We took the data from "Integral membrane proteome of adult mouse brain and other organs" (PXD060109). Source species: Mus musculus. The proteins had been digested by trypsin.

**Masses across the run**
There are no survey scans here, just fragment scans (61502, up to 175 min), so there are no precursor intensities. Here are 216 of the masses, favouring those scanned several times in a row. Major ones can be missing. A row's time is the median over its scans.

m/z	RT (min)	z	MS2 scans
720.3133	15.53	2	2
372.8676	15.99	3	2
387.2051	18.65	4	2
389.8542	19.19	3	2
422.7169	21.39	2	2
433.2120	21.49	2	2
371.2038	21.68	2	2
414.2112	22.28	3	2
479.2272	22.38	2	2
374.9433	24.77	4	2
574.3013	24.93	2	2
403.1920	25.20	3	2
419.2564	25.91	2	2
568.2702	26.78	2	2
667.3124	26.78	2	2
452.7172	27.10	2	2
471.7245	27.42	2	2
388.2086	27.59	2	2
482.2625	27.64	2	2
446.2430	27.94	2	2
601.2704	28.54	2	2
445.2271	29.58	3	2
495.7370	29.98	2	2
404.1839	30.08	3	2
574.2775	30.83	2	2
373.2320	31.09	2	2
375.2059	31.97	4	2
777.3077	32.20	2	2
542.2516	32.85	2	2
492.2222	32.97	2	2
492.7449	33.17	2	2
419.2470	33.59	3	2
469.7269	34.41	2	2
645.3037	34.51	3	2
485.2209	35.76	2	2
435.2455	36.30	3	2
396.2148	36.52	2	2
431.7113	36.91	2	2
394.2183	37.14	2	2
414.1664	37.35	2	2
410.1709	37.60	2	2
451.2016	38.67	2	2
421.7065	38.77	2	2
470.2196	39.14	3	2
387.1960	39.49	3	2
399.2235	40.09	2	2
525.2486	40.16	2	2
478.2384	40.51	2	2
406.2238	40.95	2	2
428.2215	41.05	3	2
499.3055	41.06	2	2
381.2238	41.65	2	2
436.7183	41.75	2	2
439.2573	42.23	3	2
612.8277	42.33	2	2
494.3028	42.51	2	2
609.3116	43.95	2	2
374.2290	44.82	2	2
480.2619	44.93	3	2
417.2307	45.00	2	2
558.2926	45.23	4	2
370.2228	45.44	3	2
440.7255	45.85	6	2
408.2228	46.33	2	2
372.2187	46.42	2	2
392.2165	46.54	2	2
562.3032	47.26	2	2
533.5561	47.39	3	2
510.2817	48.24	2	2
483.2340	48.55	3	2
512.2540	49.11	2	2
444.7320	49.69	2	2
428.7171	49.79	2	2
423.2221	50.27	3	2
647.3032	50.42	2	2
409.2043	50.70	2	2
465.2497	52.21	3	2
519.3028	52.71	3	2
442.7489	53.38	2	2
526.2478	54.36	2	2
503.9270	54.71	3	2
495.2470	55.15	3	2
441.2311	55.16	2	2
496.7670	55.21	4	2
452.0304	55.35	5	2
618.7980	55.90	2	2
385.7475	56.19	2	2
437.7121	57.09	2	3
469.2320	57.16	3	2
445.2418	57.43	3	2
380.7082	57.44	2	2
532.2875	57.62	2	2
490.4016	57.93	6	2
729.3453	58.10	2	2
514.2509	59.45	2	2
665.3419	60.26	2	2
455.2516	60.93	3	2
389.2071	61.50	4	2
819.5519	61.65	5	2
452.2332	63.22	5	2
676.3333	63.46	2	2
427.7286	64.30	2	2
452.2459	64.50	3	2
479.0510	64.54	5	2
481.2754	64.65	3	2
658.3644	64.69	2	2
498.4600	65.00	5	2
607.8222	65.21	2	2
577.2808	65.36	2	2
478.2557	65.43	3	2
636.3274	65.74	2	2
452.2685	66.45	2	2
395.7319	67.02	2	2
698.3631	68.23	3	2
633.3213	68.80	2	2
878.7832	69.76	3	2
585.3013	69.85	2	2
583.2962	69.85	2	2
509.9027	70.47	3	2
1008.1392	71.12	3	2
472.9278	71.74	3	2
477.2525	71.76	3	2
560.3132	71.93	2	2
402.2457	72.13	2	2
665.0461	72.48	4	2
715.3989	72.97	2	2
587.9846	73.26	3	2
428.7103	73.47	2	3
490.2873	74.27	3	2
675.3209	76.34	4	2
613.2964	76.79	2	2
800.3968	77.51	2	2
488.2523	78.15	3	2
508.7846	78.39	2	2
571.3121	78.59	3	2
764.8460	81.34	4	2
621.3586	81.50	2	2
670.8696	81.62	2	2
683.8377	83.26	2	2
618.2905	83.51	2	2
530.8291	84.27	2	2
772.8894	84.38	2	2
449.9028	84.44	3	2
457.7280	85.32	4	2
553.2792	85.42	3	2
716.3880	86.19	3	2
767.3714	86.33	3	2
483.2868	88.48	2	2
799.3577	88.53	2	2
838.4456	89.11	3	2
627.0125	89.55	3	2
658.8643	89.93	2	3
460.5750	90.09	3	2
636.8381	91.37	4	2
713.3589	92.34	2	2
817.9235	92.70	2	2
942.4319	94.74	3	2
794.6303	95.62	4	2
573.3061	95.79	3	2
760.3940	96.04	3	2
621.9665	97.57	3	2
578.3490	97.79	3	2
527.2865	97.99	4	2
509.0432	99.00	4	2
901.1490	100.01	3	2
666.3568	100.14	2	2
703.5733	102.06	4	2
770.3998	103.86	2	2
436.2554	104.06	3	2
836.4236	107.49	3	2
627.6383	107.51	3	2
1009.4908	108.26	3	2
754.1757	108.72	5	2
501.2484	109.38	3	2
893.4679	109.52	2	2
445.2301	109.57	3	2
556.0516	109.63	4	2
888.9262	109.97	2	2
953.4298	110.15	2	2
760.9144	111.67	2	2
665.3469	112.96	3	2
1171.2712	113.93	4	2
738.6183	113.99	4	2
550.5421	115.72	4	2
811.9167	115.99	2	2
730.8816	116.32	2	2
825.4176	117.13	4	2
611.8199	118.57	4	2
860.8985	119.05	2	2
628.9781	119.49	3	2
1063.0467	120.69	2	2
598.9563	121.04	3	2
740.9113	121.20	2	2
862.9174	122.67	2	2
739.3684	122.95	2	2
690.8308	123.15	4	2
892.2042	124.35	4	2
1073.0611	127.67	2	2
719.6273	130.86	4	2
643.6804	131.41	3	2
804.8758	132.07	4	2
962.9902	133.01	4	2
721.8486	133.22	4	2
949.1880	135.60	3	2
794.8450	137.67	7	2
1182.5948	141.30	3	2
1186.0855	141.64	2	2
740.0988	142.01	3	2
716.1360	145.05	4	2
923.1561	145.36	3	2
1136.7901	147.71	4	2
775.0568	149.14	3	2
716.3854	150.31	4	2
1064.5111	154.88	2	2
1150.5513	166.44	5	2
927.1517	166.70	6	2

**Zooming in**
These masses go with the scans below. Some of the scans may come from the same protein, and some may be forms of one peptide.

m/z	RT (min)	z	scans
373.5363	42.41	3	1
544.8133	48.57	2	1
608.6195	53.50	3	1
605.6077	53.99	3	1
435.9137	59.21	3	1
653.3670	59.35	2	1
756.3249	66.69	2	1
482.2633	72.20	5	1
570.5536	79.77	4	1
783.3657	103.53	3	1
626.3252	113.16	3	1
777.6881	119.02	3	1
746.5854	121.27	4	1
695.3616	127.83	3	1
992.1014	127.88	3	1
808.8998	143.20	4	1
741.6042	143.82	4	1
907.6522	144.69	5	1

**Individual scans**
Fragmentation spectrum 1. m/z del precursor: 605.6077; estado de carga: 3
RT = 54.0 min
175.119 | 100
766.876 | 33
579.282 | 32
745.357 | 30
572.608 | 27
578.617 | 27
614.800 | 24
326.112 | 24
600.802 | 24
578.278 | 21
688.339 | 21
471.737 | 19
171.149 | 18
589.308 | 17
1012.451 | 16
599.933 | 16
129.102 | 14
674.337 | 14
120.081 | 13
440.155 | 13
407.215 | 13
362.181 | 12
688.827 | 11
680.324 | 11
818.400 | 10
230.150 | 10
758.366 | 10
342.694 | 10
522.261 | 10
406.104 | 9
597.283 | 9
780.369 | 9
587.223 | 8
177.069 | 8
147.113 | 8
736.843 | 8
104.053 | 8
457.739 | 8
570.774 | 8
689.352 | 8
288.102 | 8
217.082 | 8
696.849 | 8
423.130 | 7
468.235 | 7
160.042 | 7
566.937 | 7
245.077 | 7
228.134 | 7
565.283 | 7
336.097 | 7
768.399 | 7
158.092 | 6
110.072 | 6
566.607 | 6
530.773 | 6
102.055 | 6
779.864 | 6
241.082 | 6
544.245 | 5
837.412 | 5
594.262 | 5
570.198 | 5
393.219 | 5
Interpreted peaks: 102.055 imm(E), 120.081 imm(F), 158.092 y1-NH3, 175.119 y1, 326.112 y2, 342.694 b5 2+, 407.215 b6 2+, 423.130 y3-NH3, 440.155 y3, 471.737 b7 2+, 522.261 b8 2+, 570.198 y4-NH3, 570.774 b9-NH3 2+, 579.282 b9 2+, 587.223 y4, 599.933 precursor-NH3 3+, 614.800 b10 2+, 688.339 b11 2+, 736.843 b12-NH3 2+, 745.357 b12 2+
Plausible peptides: {"RRELEEETNAFNC[Trioxidation]R": "90%"}
From: Septin-8 (Septin8, Q8CHH9)

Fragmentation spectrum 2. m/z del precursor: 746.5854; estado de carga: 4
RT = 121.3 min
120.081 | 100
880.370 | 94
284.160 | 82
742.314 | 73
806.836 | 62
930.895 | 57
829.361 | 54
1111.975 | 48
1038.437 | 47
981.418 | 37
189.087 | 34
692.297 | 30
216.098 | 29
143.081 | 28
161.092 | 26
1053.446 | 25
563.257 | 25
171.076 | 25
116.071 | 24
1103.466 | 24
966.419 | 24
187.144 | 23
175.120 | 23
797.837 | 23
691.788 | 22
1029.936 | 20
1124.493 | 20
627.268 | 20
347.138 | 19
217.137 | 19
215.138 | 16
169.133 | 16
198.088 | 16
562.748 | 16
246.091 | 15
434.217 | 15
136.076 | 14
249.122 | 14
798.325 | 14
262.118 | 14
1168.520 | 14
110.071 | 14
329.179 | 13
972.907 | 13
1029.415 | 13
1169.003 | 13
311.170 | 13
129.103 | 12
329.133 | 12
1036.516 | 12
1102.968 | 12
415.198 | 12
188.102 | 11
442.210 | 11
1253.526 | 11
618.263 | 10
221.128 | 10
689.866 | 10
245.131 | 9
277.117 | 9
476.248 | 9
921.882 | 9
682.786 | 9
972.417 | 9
Interpreted peaks: 110.071 imm(H), 120.081 imm(F), 161.092 a2, 171.076 b2-H2O, 175.120 y1, 187.144 internal-TL-CO, 188.102 internal-NT-CO, 189.087 b2, 198.088 internal-NT-H2O, 215.138 internal-TL, 216.098 internal-NT, 217.137 internal-LM-CO, 221.128 internal-TF-CO, 245.131 internal-LM, 246.091 internal-MN, 249.122 internal-TF, 262.118 internal-FN, 277.117 internal-FE, 284.160 b3-H2O, 311.170 internal-NTL-H2O, 329.179 internal-NTL, 347.138 internal-MNT, 415.198 b4-H2O, 434.217 y3, 476.248 internal-NTLF, 562.748 y9 2+, 563.257 y4, 618.263 y10-H2O 2+, 627.268 y10 2+, 682.786 y11-H2O 2+, 691.788 y11 2+, 692.297 y5, 742.314 y12 2+, 797.837 y13-H2O 2+, 798.325 y13-NH3 2+, 806.836 y13 2+, 829.361 y6, 880.370 y14 2+, 921.882 y15-H2O 2+, 930.895 y15 2+, 966.419 y7, 972.417 y16-H2O 2+, 972.907 y16-NH3 2+, 981.418 y16 2+, 1029.936 y17-NH3 2+, 1038.437 y17 2+, 1053.446 y8, 1102.968 y18-H2O 2+, 1103.466 y18-NH3 2+, 1111.975 y18 2+, 1124.493 y9, 1168.520 y19 2+, 1253.526 y10
Plausible peptides: {"STLMNTLFNTTFETEEASHHEEC[Carbamidomethyl]VR": "99%"}
From: Septin-8 (Septin8, Q8CHH9)

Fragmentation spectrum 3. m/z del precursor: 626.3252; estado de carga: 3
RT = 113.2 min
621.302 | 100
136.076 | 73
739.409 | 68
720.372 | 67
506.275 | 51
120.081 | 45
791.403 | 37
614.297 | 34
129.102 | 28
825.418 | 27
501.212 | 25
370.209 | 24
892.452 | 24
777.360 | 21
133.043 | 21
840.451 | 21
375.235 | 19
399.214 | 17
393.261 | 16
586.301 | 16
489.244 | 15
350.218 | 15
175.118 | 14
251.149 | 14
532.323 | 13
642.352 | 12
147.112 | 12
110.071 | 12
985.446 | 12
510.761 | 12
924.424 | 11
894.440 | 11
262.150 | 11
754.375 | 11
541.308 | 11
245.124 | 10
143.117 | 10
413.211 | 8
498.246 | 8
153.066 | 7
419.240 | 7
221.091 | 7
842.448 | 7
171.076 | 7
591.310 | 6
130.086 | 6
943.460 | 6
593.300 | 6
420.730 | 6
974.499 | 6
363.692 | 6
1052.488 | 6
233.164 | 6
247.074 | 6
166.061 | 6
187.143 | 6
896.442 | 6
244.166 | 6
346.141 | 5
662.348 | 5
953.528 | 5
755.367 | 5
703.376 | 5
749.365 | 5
Interpreted peaks: 110.071 imm(H), 120.081 imm(F), 129.102 y1-H2O, 130.086 y1-NH3, 136.076 imm(Y), 147.112 y1, 251.149 b2, 262.150 y5-H2O 2+, 350.218 b3, 370.209 y7 2+, 420.730 y8 2+, 501.212 b4, 541.308 y5, 586.301 a5, 593.300 internal-PTGHSL, 614.297 b5, 642.352 y6, 739.409 y7, 749.365 a6, 755.367 y13-H2O 2+, 777.360 b6, 840.451 y8, 924.424 b7, 953.528 y9
Plausible peptides: {"IHVC[Trioxidation]LYFITPTGHSLK": "90%"}
From: Septin-8 (Septin8, Q8CHH9) (or a close relative)

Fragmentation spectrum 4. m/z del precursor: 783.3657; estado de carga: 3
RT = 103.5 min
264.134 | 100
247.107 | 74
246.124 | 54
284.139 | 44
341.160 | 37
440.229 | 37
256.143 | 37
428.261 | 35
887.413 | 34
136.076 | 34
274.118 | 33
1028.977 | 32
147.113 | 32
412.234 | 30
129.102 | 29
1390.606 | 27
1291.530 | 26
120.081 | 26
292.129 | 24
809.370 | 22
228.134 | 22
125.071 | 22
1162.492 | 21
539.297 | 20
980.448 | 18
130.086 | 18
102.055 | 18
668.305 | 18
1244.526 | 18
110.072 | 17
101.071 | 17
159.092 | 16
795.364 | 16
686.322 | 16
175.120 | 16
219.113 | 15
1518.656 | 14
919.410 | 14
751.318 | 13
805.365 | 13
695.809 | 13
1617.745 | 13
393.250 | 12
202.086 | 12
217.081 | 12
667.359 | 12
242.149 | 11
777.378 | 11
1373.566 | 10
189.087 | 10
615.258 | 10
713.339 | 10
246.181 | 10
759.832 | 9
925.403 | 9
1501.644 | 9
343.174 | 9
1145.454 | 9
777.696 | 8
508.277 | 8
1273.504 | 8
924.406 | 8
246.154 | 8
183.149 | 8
Interpreted peaks: 101.071 a1, 102.055 imm(E), 110.072 imm(H), 120.081 imm(F), 129.102 y1-H2O, 130.086 y1-NH3, 136.076 imm(Y), 147.113 y1, 159.092 imm(W), 228.134 internal-VQ, 246.181 y2, 256.143 internal-PW-CO, 264.134 a2, 274.118 b2-H2O, 284.139 internal-PW, 292.129 b2, 341.160 internal-PWG, 343.174 internal-WGV, 393.250 y3, 440.229 internal-PWGV, 508.277 y4, 539.297 internal-PWGVV, 615.258 b5-NH3, 667.359 internal-PWGVVQ, 668.305 y5, 686.322 y17 3+, 695.809 y11 2+, 713.339 b6-H2O, 751.318 y12-NH3 2+, 759.832 y12 2+, 777.696 precursor-NH3 3+, 805.365 y6, 809.370 y13 2+, 887.413 y15 2+, 919.410 y7, 980.448 y16 2+, 1028.977 y17 2+, 1145.454 y9-NH3, 1162.492 y9, 1291.530 y10, 1373.566 y11-NH3, 1390.606 y11, 1501.644 y12-NH3, 1518.656 y12, 1617.745 y13
Plausible peptides: {"QYPWGVVQVENENHC[Carbamidomethyl]DFVK": "99%"}
From: Septin-8 (Septin8, Q8CHH9) (or a close relative)

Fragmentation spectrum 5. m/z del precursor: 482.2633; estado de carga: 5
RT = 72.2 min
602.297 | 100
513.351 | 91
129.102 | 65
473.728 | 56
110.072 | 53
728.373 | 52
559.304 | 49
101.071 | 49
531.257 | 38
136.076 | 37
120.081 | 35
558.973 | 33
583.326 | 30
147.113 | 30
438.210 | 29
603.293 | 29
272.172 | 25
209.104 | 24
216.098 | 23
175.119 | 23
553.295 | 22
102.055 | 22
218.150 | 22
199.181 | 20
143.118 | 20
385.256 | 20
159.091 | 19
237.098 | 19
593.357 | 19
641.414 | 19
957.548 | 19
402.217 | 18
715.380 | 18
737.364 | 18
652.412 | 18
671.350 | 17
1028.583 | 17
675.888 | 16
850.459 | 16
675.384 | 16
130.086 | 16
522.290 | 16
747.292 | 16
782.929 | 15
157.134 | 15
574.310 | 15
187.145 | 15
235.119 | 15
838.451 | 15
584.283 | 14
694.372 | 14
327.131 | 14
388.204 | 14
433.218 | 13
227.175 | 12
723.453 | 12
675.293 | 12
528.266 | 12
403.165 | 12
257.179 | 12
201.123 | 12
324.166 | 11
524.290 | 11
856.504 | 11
Interpreted peaks: 101.071 imm(Q), 102.055 imm(E), 110.072 imm(H), 129.102 y1-H2O, 130.086 y1-NH3, 147.113 y1, 257.179 y4 2+, 402.217 b4, 403.165 internal-AAME, 513.351 y4, 522.290 y14 3+, 531.257 b5, 583.326 y10 2+, 584.283 b6-H2O, 602.297 b6, 641.414 y5, 675.384 y12 2+, 675.888 y12 2+ M+1, 715.380 b7, 782.929 y14 2+, 838.451 y15-NH3 2+, 856.504 y7, 957.548 y8, 1028.583 y9
Plausible peptides: {"KAAMEALQSQALHATSQQPLRK": "99%"}
From: Septin-8 (Septin8, Q8CHH9)

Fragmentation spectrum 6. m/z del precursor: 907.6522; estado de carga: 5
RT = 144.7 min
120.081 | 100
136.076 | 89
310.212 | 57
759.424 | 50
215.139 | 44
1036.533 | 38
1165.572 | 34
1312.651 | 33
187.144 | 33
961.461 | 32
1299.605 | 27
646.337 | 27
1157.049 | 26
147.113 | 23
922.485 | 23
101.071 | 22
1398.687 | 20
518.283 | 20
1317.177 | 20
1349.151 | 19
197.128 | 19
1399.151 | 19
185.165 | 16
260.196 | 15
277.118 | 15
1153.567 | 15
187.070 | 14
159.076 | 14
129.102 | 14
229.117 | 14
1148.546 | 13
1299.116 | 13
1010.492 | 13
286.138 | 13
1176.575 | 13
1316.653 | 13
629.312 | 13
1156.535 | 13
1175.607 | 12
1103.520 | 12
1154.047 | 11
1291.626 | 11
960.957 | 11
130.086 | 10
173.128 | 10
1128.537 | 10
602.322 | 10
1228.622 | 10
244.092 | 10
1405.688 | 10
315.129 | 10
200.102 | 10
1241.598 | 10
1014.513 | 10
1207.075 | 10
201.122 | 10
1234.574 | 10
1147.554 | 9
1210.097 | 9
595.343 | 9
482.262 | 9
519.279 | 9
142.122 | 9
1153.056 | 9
Interpreted peaks: 101.071 imm(Q), 120.081 imm(F), 129.102 y1-H2O, 130.086 y1-NH3, 136.076 imm(Y), 147.113 y1, 159.076 internal-DA-CO, 187.070 internal-DA, 187.144 a2, 197.128 b2-H2O, 200.102 internal-AQ, 201.122 internal-ID-CO, 215.139 b2, 229.117 internal-ID, 244.092 internal-DQ, 260.196 y2, 277.118 internal-FE, 286.138 internal-VDA, 310.212 b3-H2O, 315.129 internal-DAQ, 518.283 y4, 595.343 b6-H2O, 629.312 y5-NH3, 646.337 y5, 759.424 y6, 922.485 y7, 1036.533 y8, 1147.554 y9-H2O, 1148.546 y9-NH3, 1153.056 b21 2+, 1153.567 b21 2+ M+1, 1165.572 y9, 1312.651 y10, 1316.653 b24 2+
Plausible peptides: {"LTIVDAVGFGDQINKDDSYRPIVDYIDAQFENYLQEELK": "90%"}
From: Septin-8 (Septin8, Q8CHH9)

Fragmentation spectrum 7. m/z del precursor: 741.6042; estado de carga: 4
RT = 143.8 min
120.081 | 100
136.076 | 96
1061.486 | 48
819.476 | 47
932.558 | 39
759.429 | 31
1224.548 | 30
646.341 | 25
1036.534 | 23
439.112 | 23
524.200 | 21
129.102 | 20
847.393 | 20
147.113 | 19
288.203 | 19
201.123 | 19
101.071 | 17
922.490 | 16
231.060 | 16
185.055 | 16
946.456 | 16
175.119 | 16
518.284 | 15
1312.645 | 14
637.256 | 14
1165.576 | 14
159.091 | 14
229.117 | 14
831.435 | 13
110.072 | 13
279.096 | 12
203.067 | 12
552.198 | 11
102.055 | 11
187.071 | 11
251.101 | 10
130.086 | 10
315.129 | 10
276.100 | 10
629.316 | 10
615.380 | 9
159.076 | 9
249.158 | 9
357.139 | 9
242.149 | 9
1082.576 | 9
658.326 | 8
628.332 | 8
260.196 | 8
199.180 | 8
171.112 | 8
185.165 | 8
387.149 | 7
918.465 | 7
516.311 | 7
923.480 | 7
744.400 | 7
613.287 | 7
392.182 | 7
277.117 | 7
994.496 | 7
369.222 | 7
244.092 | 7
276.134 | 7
Relative to scan 6, the neutral mass is about 1570.84 Da lighter. Recurring here: scan 6's y2, y4, y5, y6, y7, y8, y9 and y10.
Interpreted peaks: 101.071 imm(Q), 102.055 imm(E), 120.081 imm(F), 129.102 y1-H2O, 130.086 y1-NH3, 136.076 imm(Y), 147.113 y1, 159.076 internal-DA-CO, 187.071 internal-DA, 201.123 internal-ID-CO, 203.067 a2, 229.117 internal-ID, 231.060 b2, 242.149 internal-LQ, 244.092 internal-EN, 251.101 internal-SY, 260.196 y2, 276.134 internal-QF, 277.117 internal-FE, 279.096 internal-DY, 315.129 internal-DAQ, 387.149 internal-QEE, 392.182 internal-DYI, 518.284 y4, 628.332 y5-H2O, 629.316 y5-NH3, 637.256 b5, 646.341 y5, 759.429 y6, 847.393 b7, 918.465 a8, 922.490 y7, 946.456 b8, 1036.534 y8, 1061.486 b9, 1165.576 y9, 1224.548 b10, 1312.645 y10
Plausible peptides: {"DDSYRPIVDYIDAQFENYLQEELK": "99%"}
From: Septin-8 (Septin8, Q8CHH9)

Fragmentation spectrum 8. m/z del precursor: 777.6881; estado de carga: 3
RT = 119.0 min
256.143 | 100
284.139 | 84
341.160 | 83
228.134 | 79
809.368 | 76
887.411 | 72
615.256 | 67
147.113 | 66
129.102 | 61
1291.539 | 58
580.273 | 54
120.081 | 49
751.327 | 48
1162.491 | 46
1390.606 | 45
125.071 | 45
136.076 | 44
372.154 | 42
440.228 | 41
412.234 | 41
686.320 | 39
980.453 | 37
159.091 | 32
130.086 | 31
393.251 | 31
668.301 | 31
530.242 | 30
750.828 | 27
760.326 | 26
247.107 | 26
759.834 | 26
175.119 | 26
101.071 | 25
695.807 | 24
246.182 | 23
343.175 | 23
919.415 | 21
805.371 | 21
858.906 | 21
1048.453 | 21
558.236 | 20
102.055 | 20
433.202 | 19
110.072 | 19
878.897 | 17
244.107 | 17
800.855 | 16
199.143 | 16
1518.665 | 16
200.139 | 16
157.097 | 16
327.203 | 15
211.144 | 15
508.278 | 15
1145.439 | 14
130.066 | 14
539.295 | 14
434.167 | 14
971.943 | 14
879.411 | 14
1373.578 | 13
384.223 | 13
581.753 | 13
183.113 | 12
Relative to scan 4, the neutral mass is about 17.03 Da lighter. Recurring here: that scan's y11, y11 2+, y12, y12 2+, y13 2+, y15 2+, y16 2+ and y17 3+.
Interpreted peaks: 101.071 imm(Q), 102.055 imm(E), 110.072 imm(H), 120.081 imm(F), 129.102 y1-H2O, 130.086 y1-NH3, 136.076 imm(Y), 147.113 y1, 157.097 internal-GV, 159.091 imm(W), 199.143 internal-VV, 200.139 internal-VQ-CO, 228.134 internal-VQ, 244.107 internal-WG, 246.182 y2, 247.107 a2, 256.143 internal-PW-CO, 284.139 internal-PW, 327.203 internal-VVQ, 341.160 internal-PWG, 343.175 internal-WGV, 372.154 b3, 384.223 internal-GVVQ, 393.251 y3, 440.228 internal-PWGV, 508.278 y4, 530.242 a4, 539.295 internal-PWGVV, 558.236 b4, 581.753 y9 2+, 615.256 b5, 668.301 y5, 686.320 y17 3+, 695.807 y11 2+, 750.828 y12-H2O 2+, 751.327 y12-NH3 2+, 759.834 y12 2+, 800.855 y13-NH3 2+, 805.371 y6, 809.368 y13 2+, 858.906 y14 2+, 878.897 y15-NH3 2+, 887.411 y15 2+, 919.415 y7, 971.943 y16-NH3 2+, 980.453 y16 2+, 1048.453 y8, 1162.491 y9, 1291.539 y10, 1373.578 y11-NH3, 1390.606 y11, 1518.665 y12
Plausible peptides: {"[Gln->pyro-Glu]-QYPWGVVQVENENHC[Carbamidomethyl]DFVK": "99%"}
From: Septin-8 (Septin8, Q8CHH9) (or a close relative)

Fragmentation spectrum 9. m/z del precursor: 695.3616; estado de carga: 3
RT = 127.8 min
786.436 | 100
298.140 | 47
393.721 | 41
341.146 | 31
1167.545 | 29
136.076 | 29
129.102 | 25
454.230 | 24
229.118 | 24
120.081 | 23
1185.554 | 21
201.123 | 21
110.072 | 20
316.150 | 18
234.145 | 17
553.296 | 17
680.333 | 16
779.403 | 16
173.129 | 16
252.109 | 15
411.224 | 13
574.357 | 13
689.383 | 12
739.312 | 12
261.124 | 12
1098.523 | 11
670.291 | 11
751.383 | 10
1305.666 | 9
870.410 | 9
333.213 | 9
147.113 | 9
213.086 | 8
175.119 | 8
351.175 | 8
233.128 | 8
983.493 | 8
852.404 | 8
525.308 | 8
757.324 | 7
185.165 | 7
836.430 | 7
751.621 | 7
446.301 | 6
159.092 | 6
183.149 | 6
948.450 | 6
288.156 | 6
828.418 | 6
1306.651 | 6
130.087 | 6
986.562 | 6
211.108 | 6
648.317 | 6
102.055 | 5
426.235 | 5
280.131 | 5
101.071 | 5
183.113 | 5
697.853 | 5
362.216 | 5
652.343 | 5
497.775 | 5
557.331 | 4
Interpreted peaks: 101.071 imm(Q), 110.072 imm(H), 120.081 imm(F), 129.102 y1-H2O, 130.087 y1-NH3, 147.113 y1, 201.123 a2, 211.108 b2-H2O, 213.086 internal-PD, 229.118 b2, 234.145 y2, 252.109 internal-GGH, 288.156 a3, 298.140 b3-H2O, 316.150 b3, 333.213 y3, 341.146 internal-PDQ, 351.175 internal-GGHV, 393.721 y7 2+, 411.224 b4-H2O, 446.301 y4, 454.230 internal-LPDQ, 553.296 internal-PDQLV, 557.331 y5-NH3, 574.357 y5, 652.343 a7, 680.333 b7, 689.383 y6, 779.403 b8, 786.436 y7, 828.418 y16 2+, 836.430 b9, 983.493 b10, 1098.523 b11, 1167.545 b12-H2O, 1185.554 b12, 1305.666 y12
Plausible peptides: {"[Formyl]-SLSLGGHVGFDSLPDQLVSK": "75%", "S[Formyl]LSLGGHVGFDSLPDQLVSK": "5%", "SLS[Formyl]LGGHVGFDSLPDQLVSK": "5%"}
The peaks do not settle the modification site.
From: Septin-8 (Septin8, Q8CHH9)

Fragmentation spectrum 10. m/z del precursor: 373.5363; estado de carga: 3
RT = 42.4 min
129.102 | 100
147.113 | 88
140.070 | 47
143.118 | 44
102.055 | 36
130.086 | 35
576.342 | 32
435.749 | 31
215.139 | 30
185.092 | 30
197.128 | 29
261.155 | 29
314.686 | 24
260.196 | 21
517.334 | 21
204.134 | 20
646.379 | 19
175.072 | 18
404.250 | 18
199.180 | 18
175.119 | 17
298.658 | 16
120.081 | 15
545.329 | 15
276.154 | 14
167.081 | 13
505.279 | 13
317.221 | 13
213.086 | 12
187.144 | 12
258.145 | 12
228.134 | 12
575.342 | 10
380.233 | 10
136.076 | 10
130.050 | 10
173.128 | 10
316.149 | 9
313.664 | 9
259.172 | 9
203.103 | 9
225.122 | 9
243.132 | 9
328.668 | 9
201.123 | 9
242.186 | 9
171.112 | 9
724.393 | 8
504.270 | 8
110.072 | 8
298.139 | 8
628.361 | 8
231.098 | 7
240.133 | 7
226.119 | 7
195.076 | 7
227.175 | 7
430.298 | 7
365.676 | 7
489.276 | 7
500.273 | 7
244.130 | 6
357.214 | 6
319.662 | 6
Interpreted peaks: 102.055 a1, 129.102 y1-H2O, 130.086 y1-NH3, 147.113 y1, 203.103 a2, 213.086 b2-H2O, 231.098 b2, 258.145 y2-H2O, 259.172 y4 2+, 276.154 y2, 314.686 y5-H2O 2+, 380.233 y6 2+, 404.250 y3, 435.749 y7-H2O 2+, 500.273 internal-ELKE, 517.334 y4, 628.361 y5-H2O, 646.379 y5
Plausible peptides: {"ETELELKEK": "99%"}
From: Septin-8 (Septin8, Q8CHH9)

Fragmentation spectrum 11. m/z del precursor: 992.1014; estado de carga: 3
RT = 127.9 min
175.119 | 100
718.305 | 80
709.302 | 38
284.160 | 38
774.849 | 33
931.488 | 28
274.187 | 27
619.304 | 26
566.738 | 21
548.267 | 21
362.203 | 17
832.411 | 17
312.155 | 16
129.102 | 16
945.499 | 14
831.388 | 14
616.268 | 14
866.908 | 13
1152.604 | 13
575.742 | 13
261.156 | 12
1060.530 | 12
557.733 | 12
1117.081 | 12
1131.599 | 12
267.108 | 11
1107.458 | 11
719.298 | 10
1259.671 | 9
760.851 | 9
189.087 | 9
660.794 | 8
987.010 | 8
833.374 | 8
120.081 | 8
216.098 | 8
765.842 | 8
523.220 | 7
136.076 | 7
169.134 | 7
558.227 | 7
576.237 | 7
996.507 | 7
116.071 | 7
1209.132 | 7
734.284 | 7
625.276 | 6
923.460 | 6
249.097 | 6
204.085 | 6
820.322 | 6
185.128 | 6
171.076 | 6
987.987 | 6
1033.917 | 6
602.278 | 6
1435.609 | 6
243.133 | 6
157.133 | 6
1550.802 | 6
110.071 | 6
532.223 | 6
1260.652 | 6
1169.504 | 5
Interpreted peaks: 110.071 imm(H), 120.081 imm(F), 171.076 b2-H2O, 175.119 y1, 189.087 b2, 274.187 y2, 284.160 b3-H2O, 558.227 y9 2+, 820.322 y6, 1033.917 y17 2+, 1107.458 y18 2+, 1435.609 y24-NH3 2+
Plausible peptides: {"STLMNTLFNTTFETEEASHHEEC[Trioxidation]VR": "35%"}
From: Septin-8 (Septin8, Q8CHH9), if the peptide is right

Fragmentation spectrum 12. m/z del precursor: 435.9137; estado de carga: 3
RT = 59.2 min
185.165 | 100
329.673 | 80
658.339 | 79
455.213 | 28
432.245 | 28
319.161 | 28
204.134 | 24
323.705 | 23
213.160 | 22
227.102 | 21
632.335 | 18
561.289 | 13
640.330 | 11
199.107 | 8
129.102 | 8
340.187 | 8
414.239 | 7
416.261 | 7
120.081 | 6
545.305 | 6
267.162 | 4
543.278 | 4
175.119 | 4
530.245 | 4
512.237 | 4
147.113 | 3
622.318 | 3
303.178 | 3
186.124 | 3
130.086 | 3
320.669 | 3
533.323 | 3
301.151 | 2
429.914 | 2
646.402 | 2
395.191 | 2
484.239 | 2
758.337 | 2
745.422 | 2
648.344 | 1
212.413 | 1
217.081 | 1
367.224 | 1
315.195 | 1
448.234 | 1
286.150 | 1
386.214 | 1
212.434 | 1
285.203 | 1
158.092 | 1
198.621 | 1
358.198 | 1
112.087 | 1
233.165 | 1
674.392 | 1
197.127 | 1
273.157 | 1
Interpreted peaks: 112.087 imm(R-NH3), 120.081 imm(F), 158.092 y1-NH3, 175.119 y1, 198.621 b3-H2O 2+, 273.157 y4 2+, 285.203 b2, 286.150 y2-NH3, 303.178 y2, 416.261 y3, 429.914 precursor-H2O 3+, 545.305 y4, 632.335 y5, 646.402 a5, 674.392 b5, 745.422 y6
Plausible peptides: {"RKEFLSELQR": "90%"}
From: Septin-8 (Septin8, Q8CHH9)

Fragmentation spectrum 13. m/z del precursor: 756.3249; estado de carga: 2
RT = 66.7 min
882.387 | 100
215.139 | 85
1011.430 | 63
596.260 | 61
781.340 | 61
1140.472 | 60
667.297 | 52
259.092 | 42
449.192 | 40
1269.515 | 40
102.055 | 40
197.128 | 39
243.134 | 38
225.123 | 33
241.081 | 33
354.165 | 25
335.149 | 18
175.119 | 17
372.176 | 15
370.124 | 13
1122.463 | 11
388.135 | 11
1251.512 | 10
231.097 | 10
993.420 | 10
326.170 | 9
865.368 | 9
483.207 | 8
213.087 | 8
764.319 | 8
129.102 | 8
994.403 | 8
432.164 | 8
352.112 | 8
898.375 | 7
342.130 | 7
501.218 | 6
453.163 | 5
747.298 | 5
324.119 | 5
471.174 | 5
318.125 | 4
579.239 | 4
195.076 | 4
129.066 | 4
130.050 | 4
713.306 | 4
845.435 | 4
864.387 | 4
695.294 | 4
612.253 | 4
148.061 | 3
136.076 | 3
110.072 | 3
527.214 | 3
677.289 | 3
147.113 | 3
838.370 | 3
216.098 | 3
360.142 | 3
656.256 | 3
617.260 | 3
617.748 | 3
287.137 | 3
Interpreted peaks: 102.055 a1, 175.119 y1, 213.087 internal-ET-H2O, 215.139 a2, 216.098 internal-TN, 225.123 b2-H2O, 231.097 internal-ET, 241.081 internal-EE-H2O, 243.134 b2, 259.092 internal-EE, 287.137 internal-TNA, 318.125 y2-NH3, 335.149 y2, 342.130 internal-EET-H2O, 354.165 b3-H2O, 360.142 internal-EET, 370.124 internal-EEE-H2O, 372.176 b3, 388.135 internal-EEE, 432.164 y3-NH3, 449.192 y3, 483.207 b4-H2O, 501.218 b4, 579.239 y4-NH3, 596.260 y4, 612.253 b5-H2O, 667.297 y5, 764.319 y6-NH3, 781.340 y6, 865.368 y7-NH3, 882.387 y7, 898.375 b8-H2O, 993.420 y8-H2O, 994.403 y8-NH3, 1011.430 y8, 1122.463 y9-H2O, 1140.472 y9, 1251.512 y10-H2O, 1269.515 y10
Plausible peptides: {"ELEEETNAFNC[Carbamidomethyl]R": "99%"}
From: Septin-8 (Septin8, Q8CHH9)

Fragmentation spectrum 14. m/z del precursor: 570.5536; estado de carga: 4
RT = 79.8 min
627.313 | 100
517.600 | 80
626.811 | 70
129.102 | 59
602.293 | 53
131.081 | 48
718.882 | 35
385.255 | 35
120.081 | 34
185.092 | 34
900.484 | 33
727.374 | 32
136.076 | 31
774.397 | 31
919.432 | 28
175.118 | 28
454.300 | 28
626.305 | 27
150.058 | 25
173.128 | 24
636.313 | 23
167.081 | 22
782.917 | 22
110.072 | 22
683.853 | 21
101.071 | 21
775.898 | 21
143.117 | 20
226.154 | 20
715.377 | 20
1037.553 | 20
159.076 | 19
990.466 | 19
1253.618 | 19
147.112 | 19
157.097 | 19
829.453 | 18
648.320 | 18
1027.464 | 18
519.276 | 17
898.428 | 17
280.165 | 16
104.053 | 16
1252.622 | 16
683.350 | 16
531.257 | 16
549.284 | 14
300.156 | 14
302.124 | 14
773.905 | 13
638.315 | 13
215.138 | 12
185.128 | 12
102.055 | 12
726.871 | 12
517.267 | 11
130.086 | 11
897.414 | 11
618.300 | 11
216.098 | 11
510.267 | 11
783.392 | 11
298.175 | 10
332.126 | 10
Relative to scan 5, this peptide measures about 128.09 Da lighter. Recurring here: scan 5's b5, b6 and b7. Shifted by that mass, divided by the ion's charge: scan 5's y4 to 385.255 (y3 here), y8 to 829.453 (y7 here), y9 to 900.484 (y8 here), y10 2+ to 519.276 (y9 2+ here), y14 2+ to 718.882 (y13 2+ here).
Interpreted peaks: 101.071 imm(Q), 102.055 imm(E), 104.053 imm(M), 110.072 imm(H), 175.118 y1, 332.126 internal-AME, 385.255 y3, 510.267 y9-H2O 2+, 519.276 y9 2+, 531.257 b5, 602.293 b6, 715.377 b7, 718.882 y13 2+, 773.905 y14-H2O 2+, 774.397 y14-NH3 2+, 782.917 y14 2+, 829.453 y7, 900.484 y8, 1037.553 y9
Plausible peptides: {"KAAMEALQSQALHATSQQPLR": "90%"}
From: Septin-8 (Septin8, Q8CHH9)

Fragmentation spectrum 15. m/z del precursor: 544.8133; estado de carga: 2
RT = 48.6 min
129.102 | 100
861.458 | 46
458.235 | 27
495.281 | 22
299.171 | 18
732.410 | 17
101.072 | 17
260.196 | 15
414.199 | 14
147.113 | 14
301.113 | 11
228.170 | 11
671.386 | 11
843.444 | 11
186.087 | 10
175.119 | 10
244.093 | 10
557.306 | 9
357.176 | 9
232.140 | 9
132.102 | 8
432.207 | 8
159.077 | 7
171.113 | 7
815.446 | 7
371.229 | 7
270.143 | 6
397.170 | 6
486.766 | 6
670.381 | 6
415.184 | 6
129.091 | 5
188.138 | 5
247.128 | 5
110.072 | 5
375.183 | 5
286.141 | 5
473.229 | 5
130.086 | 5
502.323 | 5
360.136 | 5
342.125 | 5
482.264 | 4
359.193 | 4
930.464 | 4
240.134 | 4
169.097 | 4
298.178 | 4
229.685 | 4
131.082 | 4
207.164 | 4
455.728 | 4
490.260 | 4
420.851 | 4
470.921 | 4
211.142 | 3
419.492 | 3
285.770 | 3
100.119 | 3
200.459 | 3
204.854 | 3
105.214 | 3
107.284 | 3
Interpreted peaks: 129.102 y1-H2O, 130.086 y1-NH3, 147.113 y1, 211.142 b2-NH3, 228.170 b2, 260.196 y2, 359.193 internal-KET, 371.229 y3-H2O, 486.766 y8-NH3 2+, 495.281 y8 2+, 502.323 y4, 732.410 y6, 843.444 y7-H2O, 861.458 y7
Plausible peptides: {"VKETELELK": "95%"}
From: Septin-8 (Septin8, Q8CHH9)

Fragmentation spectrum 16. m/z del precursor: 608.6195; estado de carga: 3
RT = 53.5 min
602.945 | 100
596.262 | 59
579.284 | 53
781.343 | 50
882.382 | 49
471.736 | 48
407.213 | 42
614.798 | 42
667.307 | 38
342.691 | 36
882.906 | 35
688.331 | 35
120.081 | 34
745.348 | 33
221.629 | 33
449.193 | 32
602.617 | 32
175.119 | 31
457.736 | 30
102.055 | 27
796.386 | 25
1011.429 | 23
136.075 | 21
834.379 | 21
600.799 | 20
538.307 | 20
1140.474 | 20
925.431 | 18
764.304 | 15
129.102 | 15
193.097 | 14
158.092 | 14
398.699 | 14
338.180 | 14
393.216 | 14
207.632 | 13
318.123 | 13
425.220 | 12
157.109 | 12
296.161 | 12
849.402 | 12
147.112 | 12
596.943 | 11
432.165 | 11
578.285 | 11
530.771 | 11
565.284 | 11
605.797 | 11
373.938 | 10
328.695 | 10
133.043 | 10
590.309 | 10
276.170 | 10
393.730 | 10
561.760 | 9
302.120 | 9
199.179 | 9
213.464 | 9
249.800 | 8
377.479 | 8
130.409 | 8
Against scan 1, the neutral mass is about 9.04 Da heavier. The peaks in common include that scan's b5 2+, b6 2+, b7 2+, b9 2+, b10 2+, b11 2+, b12 2+ and y1. Moved by the same mass: scan 1's y3 to 449.193, y4 to 596.262.
Interpreted peaks: 102.055 imm(E), 120.081 imm(F), 133.043 imm(C(cam)), 157.109 b2 2+, 158.092 y1-NH3, 175.119 y1, 221.629 b3 2+, 318.123 y2-NH3, 342.691 b5 2+, 398.699 b6-NH3 2+, 407.213 b6 2+, 425.220 b3-NH3, 432.165 y3-NH3, 449.193 y3, 471.736 b7 2+, 538.307 b4-NH3, 579.284 b9 2+, 596.262 y4, 602.617 precursor-H2O 3+, 602.945 precursor-NH3 3+, 605.797 b10-H2O 2+, 614.798 b10 2+, 667.307 y5, 688.331 b11 2+, 745.348 b12 2+, 764.304 y6-NH3, 781.343 y6, 796.386 b6-NH3, 834.379 y13 2+, 882.382 y7, 925.431 b7-NH3, 1011.429 y8, 1140.474 y9
Plausible peptides: {"RRELEEETNAFNC[Carbamidomethyl]R": "99%"}
From: Septin-8 (Septin8, Q8CHH9)

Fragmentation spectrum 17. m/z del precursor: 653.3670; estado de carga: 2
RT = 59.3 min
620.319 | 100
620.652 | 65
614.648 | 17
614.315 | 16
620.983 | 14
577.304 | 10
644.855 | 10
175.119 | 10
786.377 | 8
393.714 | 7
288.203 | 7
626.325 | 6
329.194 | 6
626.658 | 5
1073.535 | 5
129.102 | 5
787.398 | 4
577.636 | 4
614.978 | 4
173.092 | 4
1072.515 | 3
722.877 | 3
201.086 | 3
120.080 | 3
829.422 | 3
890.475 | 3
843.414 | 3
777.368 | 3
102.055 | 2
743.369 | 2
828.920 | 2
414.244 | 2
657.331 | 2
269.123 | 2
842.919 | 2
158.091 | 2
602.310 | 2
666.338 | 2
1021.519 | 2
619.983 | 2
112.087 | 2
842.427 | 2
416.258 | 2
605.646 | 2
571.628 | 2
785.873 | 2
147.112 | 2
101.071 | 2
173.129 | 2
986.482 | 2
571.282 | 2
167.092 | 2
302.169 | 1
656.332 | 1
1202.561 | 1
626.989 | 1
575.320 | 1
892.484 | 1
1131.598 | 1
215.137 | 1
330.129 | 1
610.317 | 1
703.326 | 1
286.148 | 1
Interpreted peaks: 101.071 imm(Q), 102.055 imm(E), 112.087 imm(R-NH3), 120.080 imm(F), 158.091 y1-NH3, 175.119 y1, 286.148 y2-NH3, 329.194 b5-NH3 2+, 414.244 b3, 416.258 y3, 575.320 y9 2+, 614.315 y5-H2O, 644.855 precursor-NH3 2+, 890.475 b7, 892.484 y7, 1021.519 y8, 1131.598 b9
Plausible peptides: {"RKEFLSELQR": "99%"}
From: Septin-8 (Septin8, Q8CHH9)

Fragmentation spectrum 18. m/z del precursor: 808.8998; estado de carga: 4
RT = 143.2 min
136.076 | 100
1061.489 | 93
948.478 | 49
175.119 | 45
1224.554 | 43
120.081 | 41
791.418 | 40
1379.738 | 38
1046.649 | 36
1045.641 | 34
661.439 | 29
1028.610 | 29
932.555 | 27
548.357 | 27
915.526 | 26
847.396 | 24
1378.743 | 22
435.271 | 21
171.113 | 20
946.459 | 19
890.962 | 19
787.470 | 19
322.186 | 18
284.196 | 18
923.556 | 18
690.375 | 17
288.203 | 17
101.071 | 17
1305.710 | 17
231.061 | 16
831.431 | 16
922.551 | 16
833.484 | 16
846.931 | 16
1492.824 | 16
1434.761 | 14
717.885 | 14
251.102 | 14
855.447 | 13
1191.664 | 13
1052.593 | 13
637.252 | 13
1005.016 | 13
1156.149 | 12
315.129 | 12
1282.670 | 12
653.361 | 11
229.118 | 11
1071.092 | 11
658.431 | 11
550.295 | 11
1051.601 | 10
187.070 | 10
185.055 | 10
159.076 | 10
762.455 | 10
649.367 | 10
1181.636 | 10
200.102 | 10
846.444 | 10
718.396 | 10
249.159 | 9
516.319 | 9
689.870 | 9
Against scan 7, the neutral mass is about 269.18 Da heavier. Shared peaks include that scan's b2, b5, b7, b8, b9 and b10. Moved by the same mass: scan 7's y4 to 787.470 (y6 here), y5 to 915.526 (y7 here), y6 to 1028.610 (y8 here), y7 to 1191.664 (y9 here), y8 to 1305.710 (y10 here).
Interpreted peaks: 101.071 imm(Q), 120.081 imm(F), 136.076 imm(Y), 159.076 internal-DA-CO, 175.119 y1, 187.070 internal-DA, 200.102 internal-AQ, 229.118 internal-ID, 231.061 b2, 251.102 internal-SY, 288.203 y2, 315.129 internal-DAQ, 637.252 b5, 653.361 y10 2+, 658.431 y5, 717.885 y11 2+, 787.470 y6, 791.418 y12 2+, 846.444 y13-H2O 2+, 846.931 y13-NH3 2+, 847.396 b7, 855.447 y13 2+, 890.962 y14 2+, 915.526 y7, 946.459 b8, 948.478 y15 2+, 1005.016 y16 2+, 1028.610 y8, 1061.489 b9, 1191.664 y9, 1224.554 b10, 1305.710 y10, 1434.761 y11
Plausible peptides: {"DDSYRPIVDYIDAQFENYLQEELKIR": "99%"}
From: Septin-8 (Septin8, Q8CHH9)
Likely also present: IGIVELAHVLPTEENFLLLFR (3+), giving 171.113 b2, 284.196 b3, 322.186 y2, 435.271 y3, 548.357 y4, 661.439 y5, 833.484 b8, 922.551 y7, 932.555 b9, 1045.641 b10, 1378.743 y11

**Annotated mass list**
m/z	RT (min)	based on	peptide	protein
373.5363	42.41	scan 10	ETELELKEK	Septin8
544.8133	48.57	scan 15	VKETELELK	Septin8
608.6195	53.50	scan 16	RRELEEETNAFNC[Carbamidomethyl]R	Septin8
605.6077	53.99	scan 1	RRELEEETNAFNC[Trioxidation]R	Septin8
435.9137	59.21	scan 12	RKEFLSELQR	Septin8
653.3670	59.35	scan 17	RKEFLSELQR	Septin8
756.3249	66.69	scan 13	ELEEETNAFNC[Carbamidomethyl]R	Septin8
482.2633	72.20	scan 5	KAAMEALQSQALHATSQQPLRK	Septin8
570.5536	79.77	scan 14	KAAMEALQSQALHATSQQPLR	Septin8
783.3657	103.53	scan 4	QYPWGVVQVENENHC[Carbamidomethyl]DFVK	Septin8 (or a close relative)
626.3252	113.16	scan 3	IHVC[Trioxidation]LYFITPTGHSLK	Septin8 (or a close relative)
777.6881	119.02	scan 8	[Gln->pyro-Glu]-QYPWGVVQVENENHC[Carbamidomethyl]DFVK	Septin8 (or a close relative)
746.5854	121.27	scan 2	STLMNTLFNTTFETEEASHHEEC[Carbamidomethyl]VR	Septin8
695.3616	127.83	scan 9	[Formyl]-SLSLGGHVGFDSLPDQLVSK (site uncertain)	Septin8
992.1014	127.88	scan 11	STLMNTLFNTTFETEEASHHEEC[Trioxidation]VR (only a guess)	Septin8, if the peptide is right
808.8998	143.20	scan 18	DDSYRPIVDYIDAQFENYLQEELKIR	Septin8
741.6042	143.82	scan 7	DDSYRPIVDYIDAQFENYLQEELK	Septin8
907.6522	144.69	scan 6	LTIVDAVGFGDQINKDDSYRPIVDYIDAQFENYLQEELK	Septin8

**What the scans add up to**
- Scans 1, 2, 3, 4, 5, 6, 7, 8, 9, 10, 12, 13, 14, 15, 16, 17 and 18: 14 peptides of Septin-8 (Septin8, Q8CHH9). These scans cover residues 18-37, 58-82, 99-139, 150-165, 257-275, 330-339, 352-362 and 388-423 of its 429 residues. 2 of the peptides could also come from a close relative. Scan 11 may belong here too.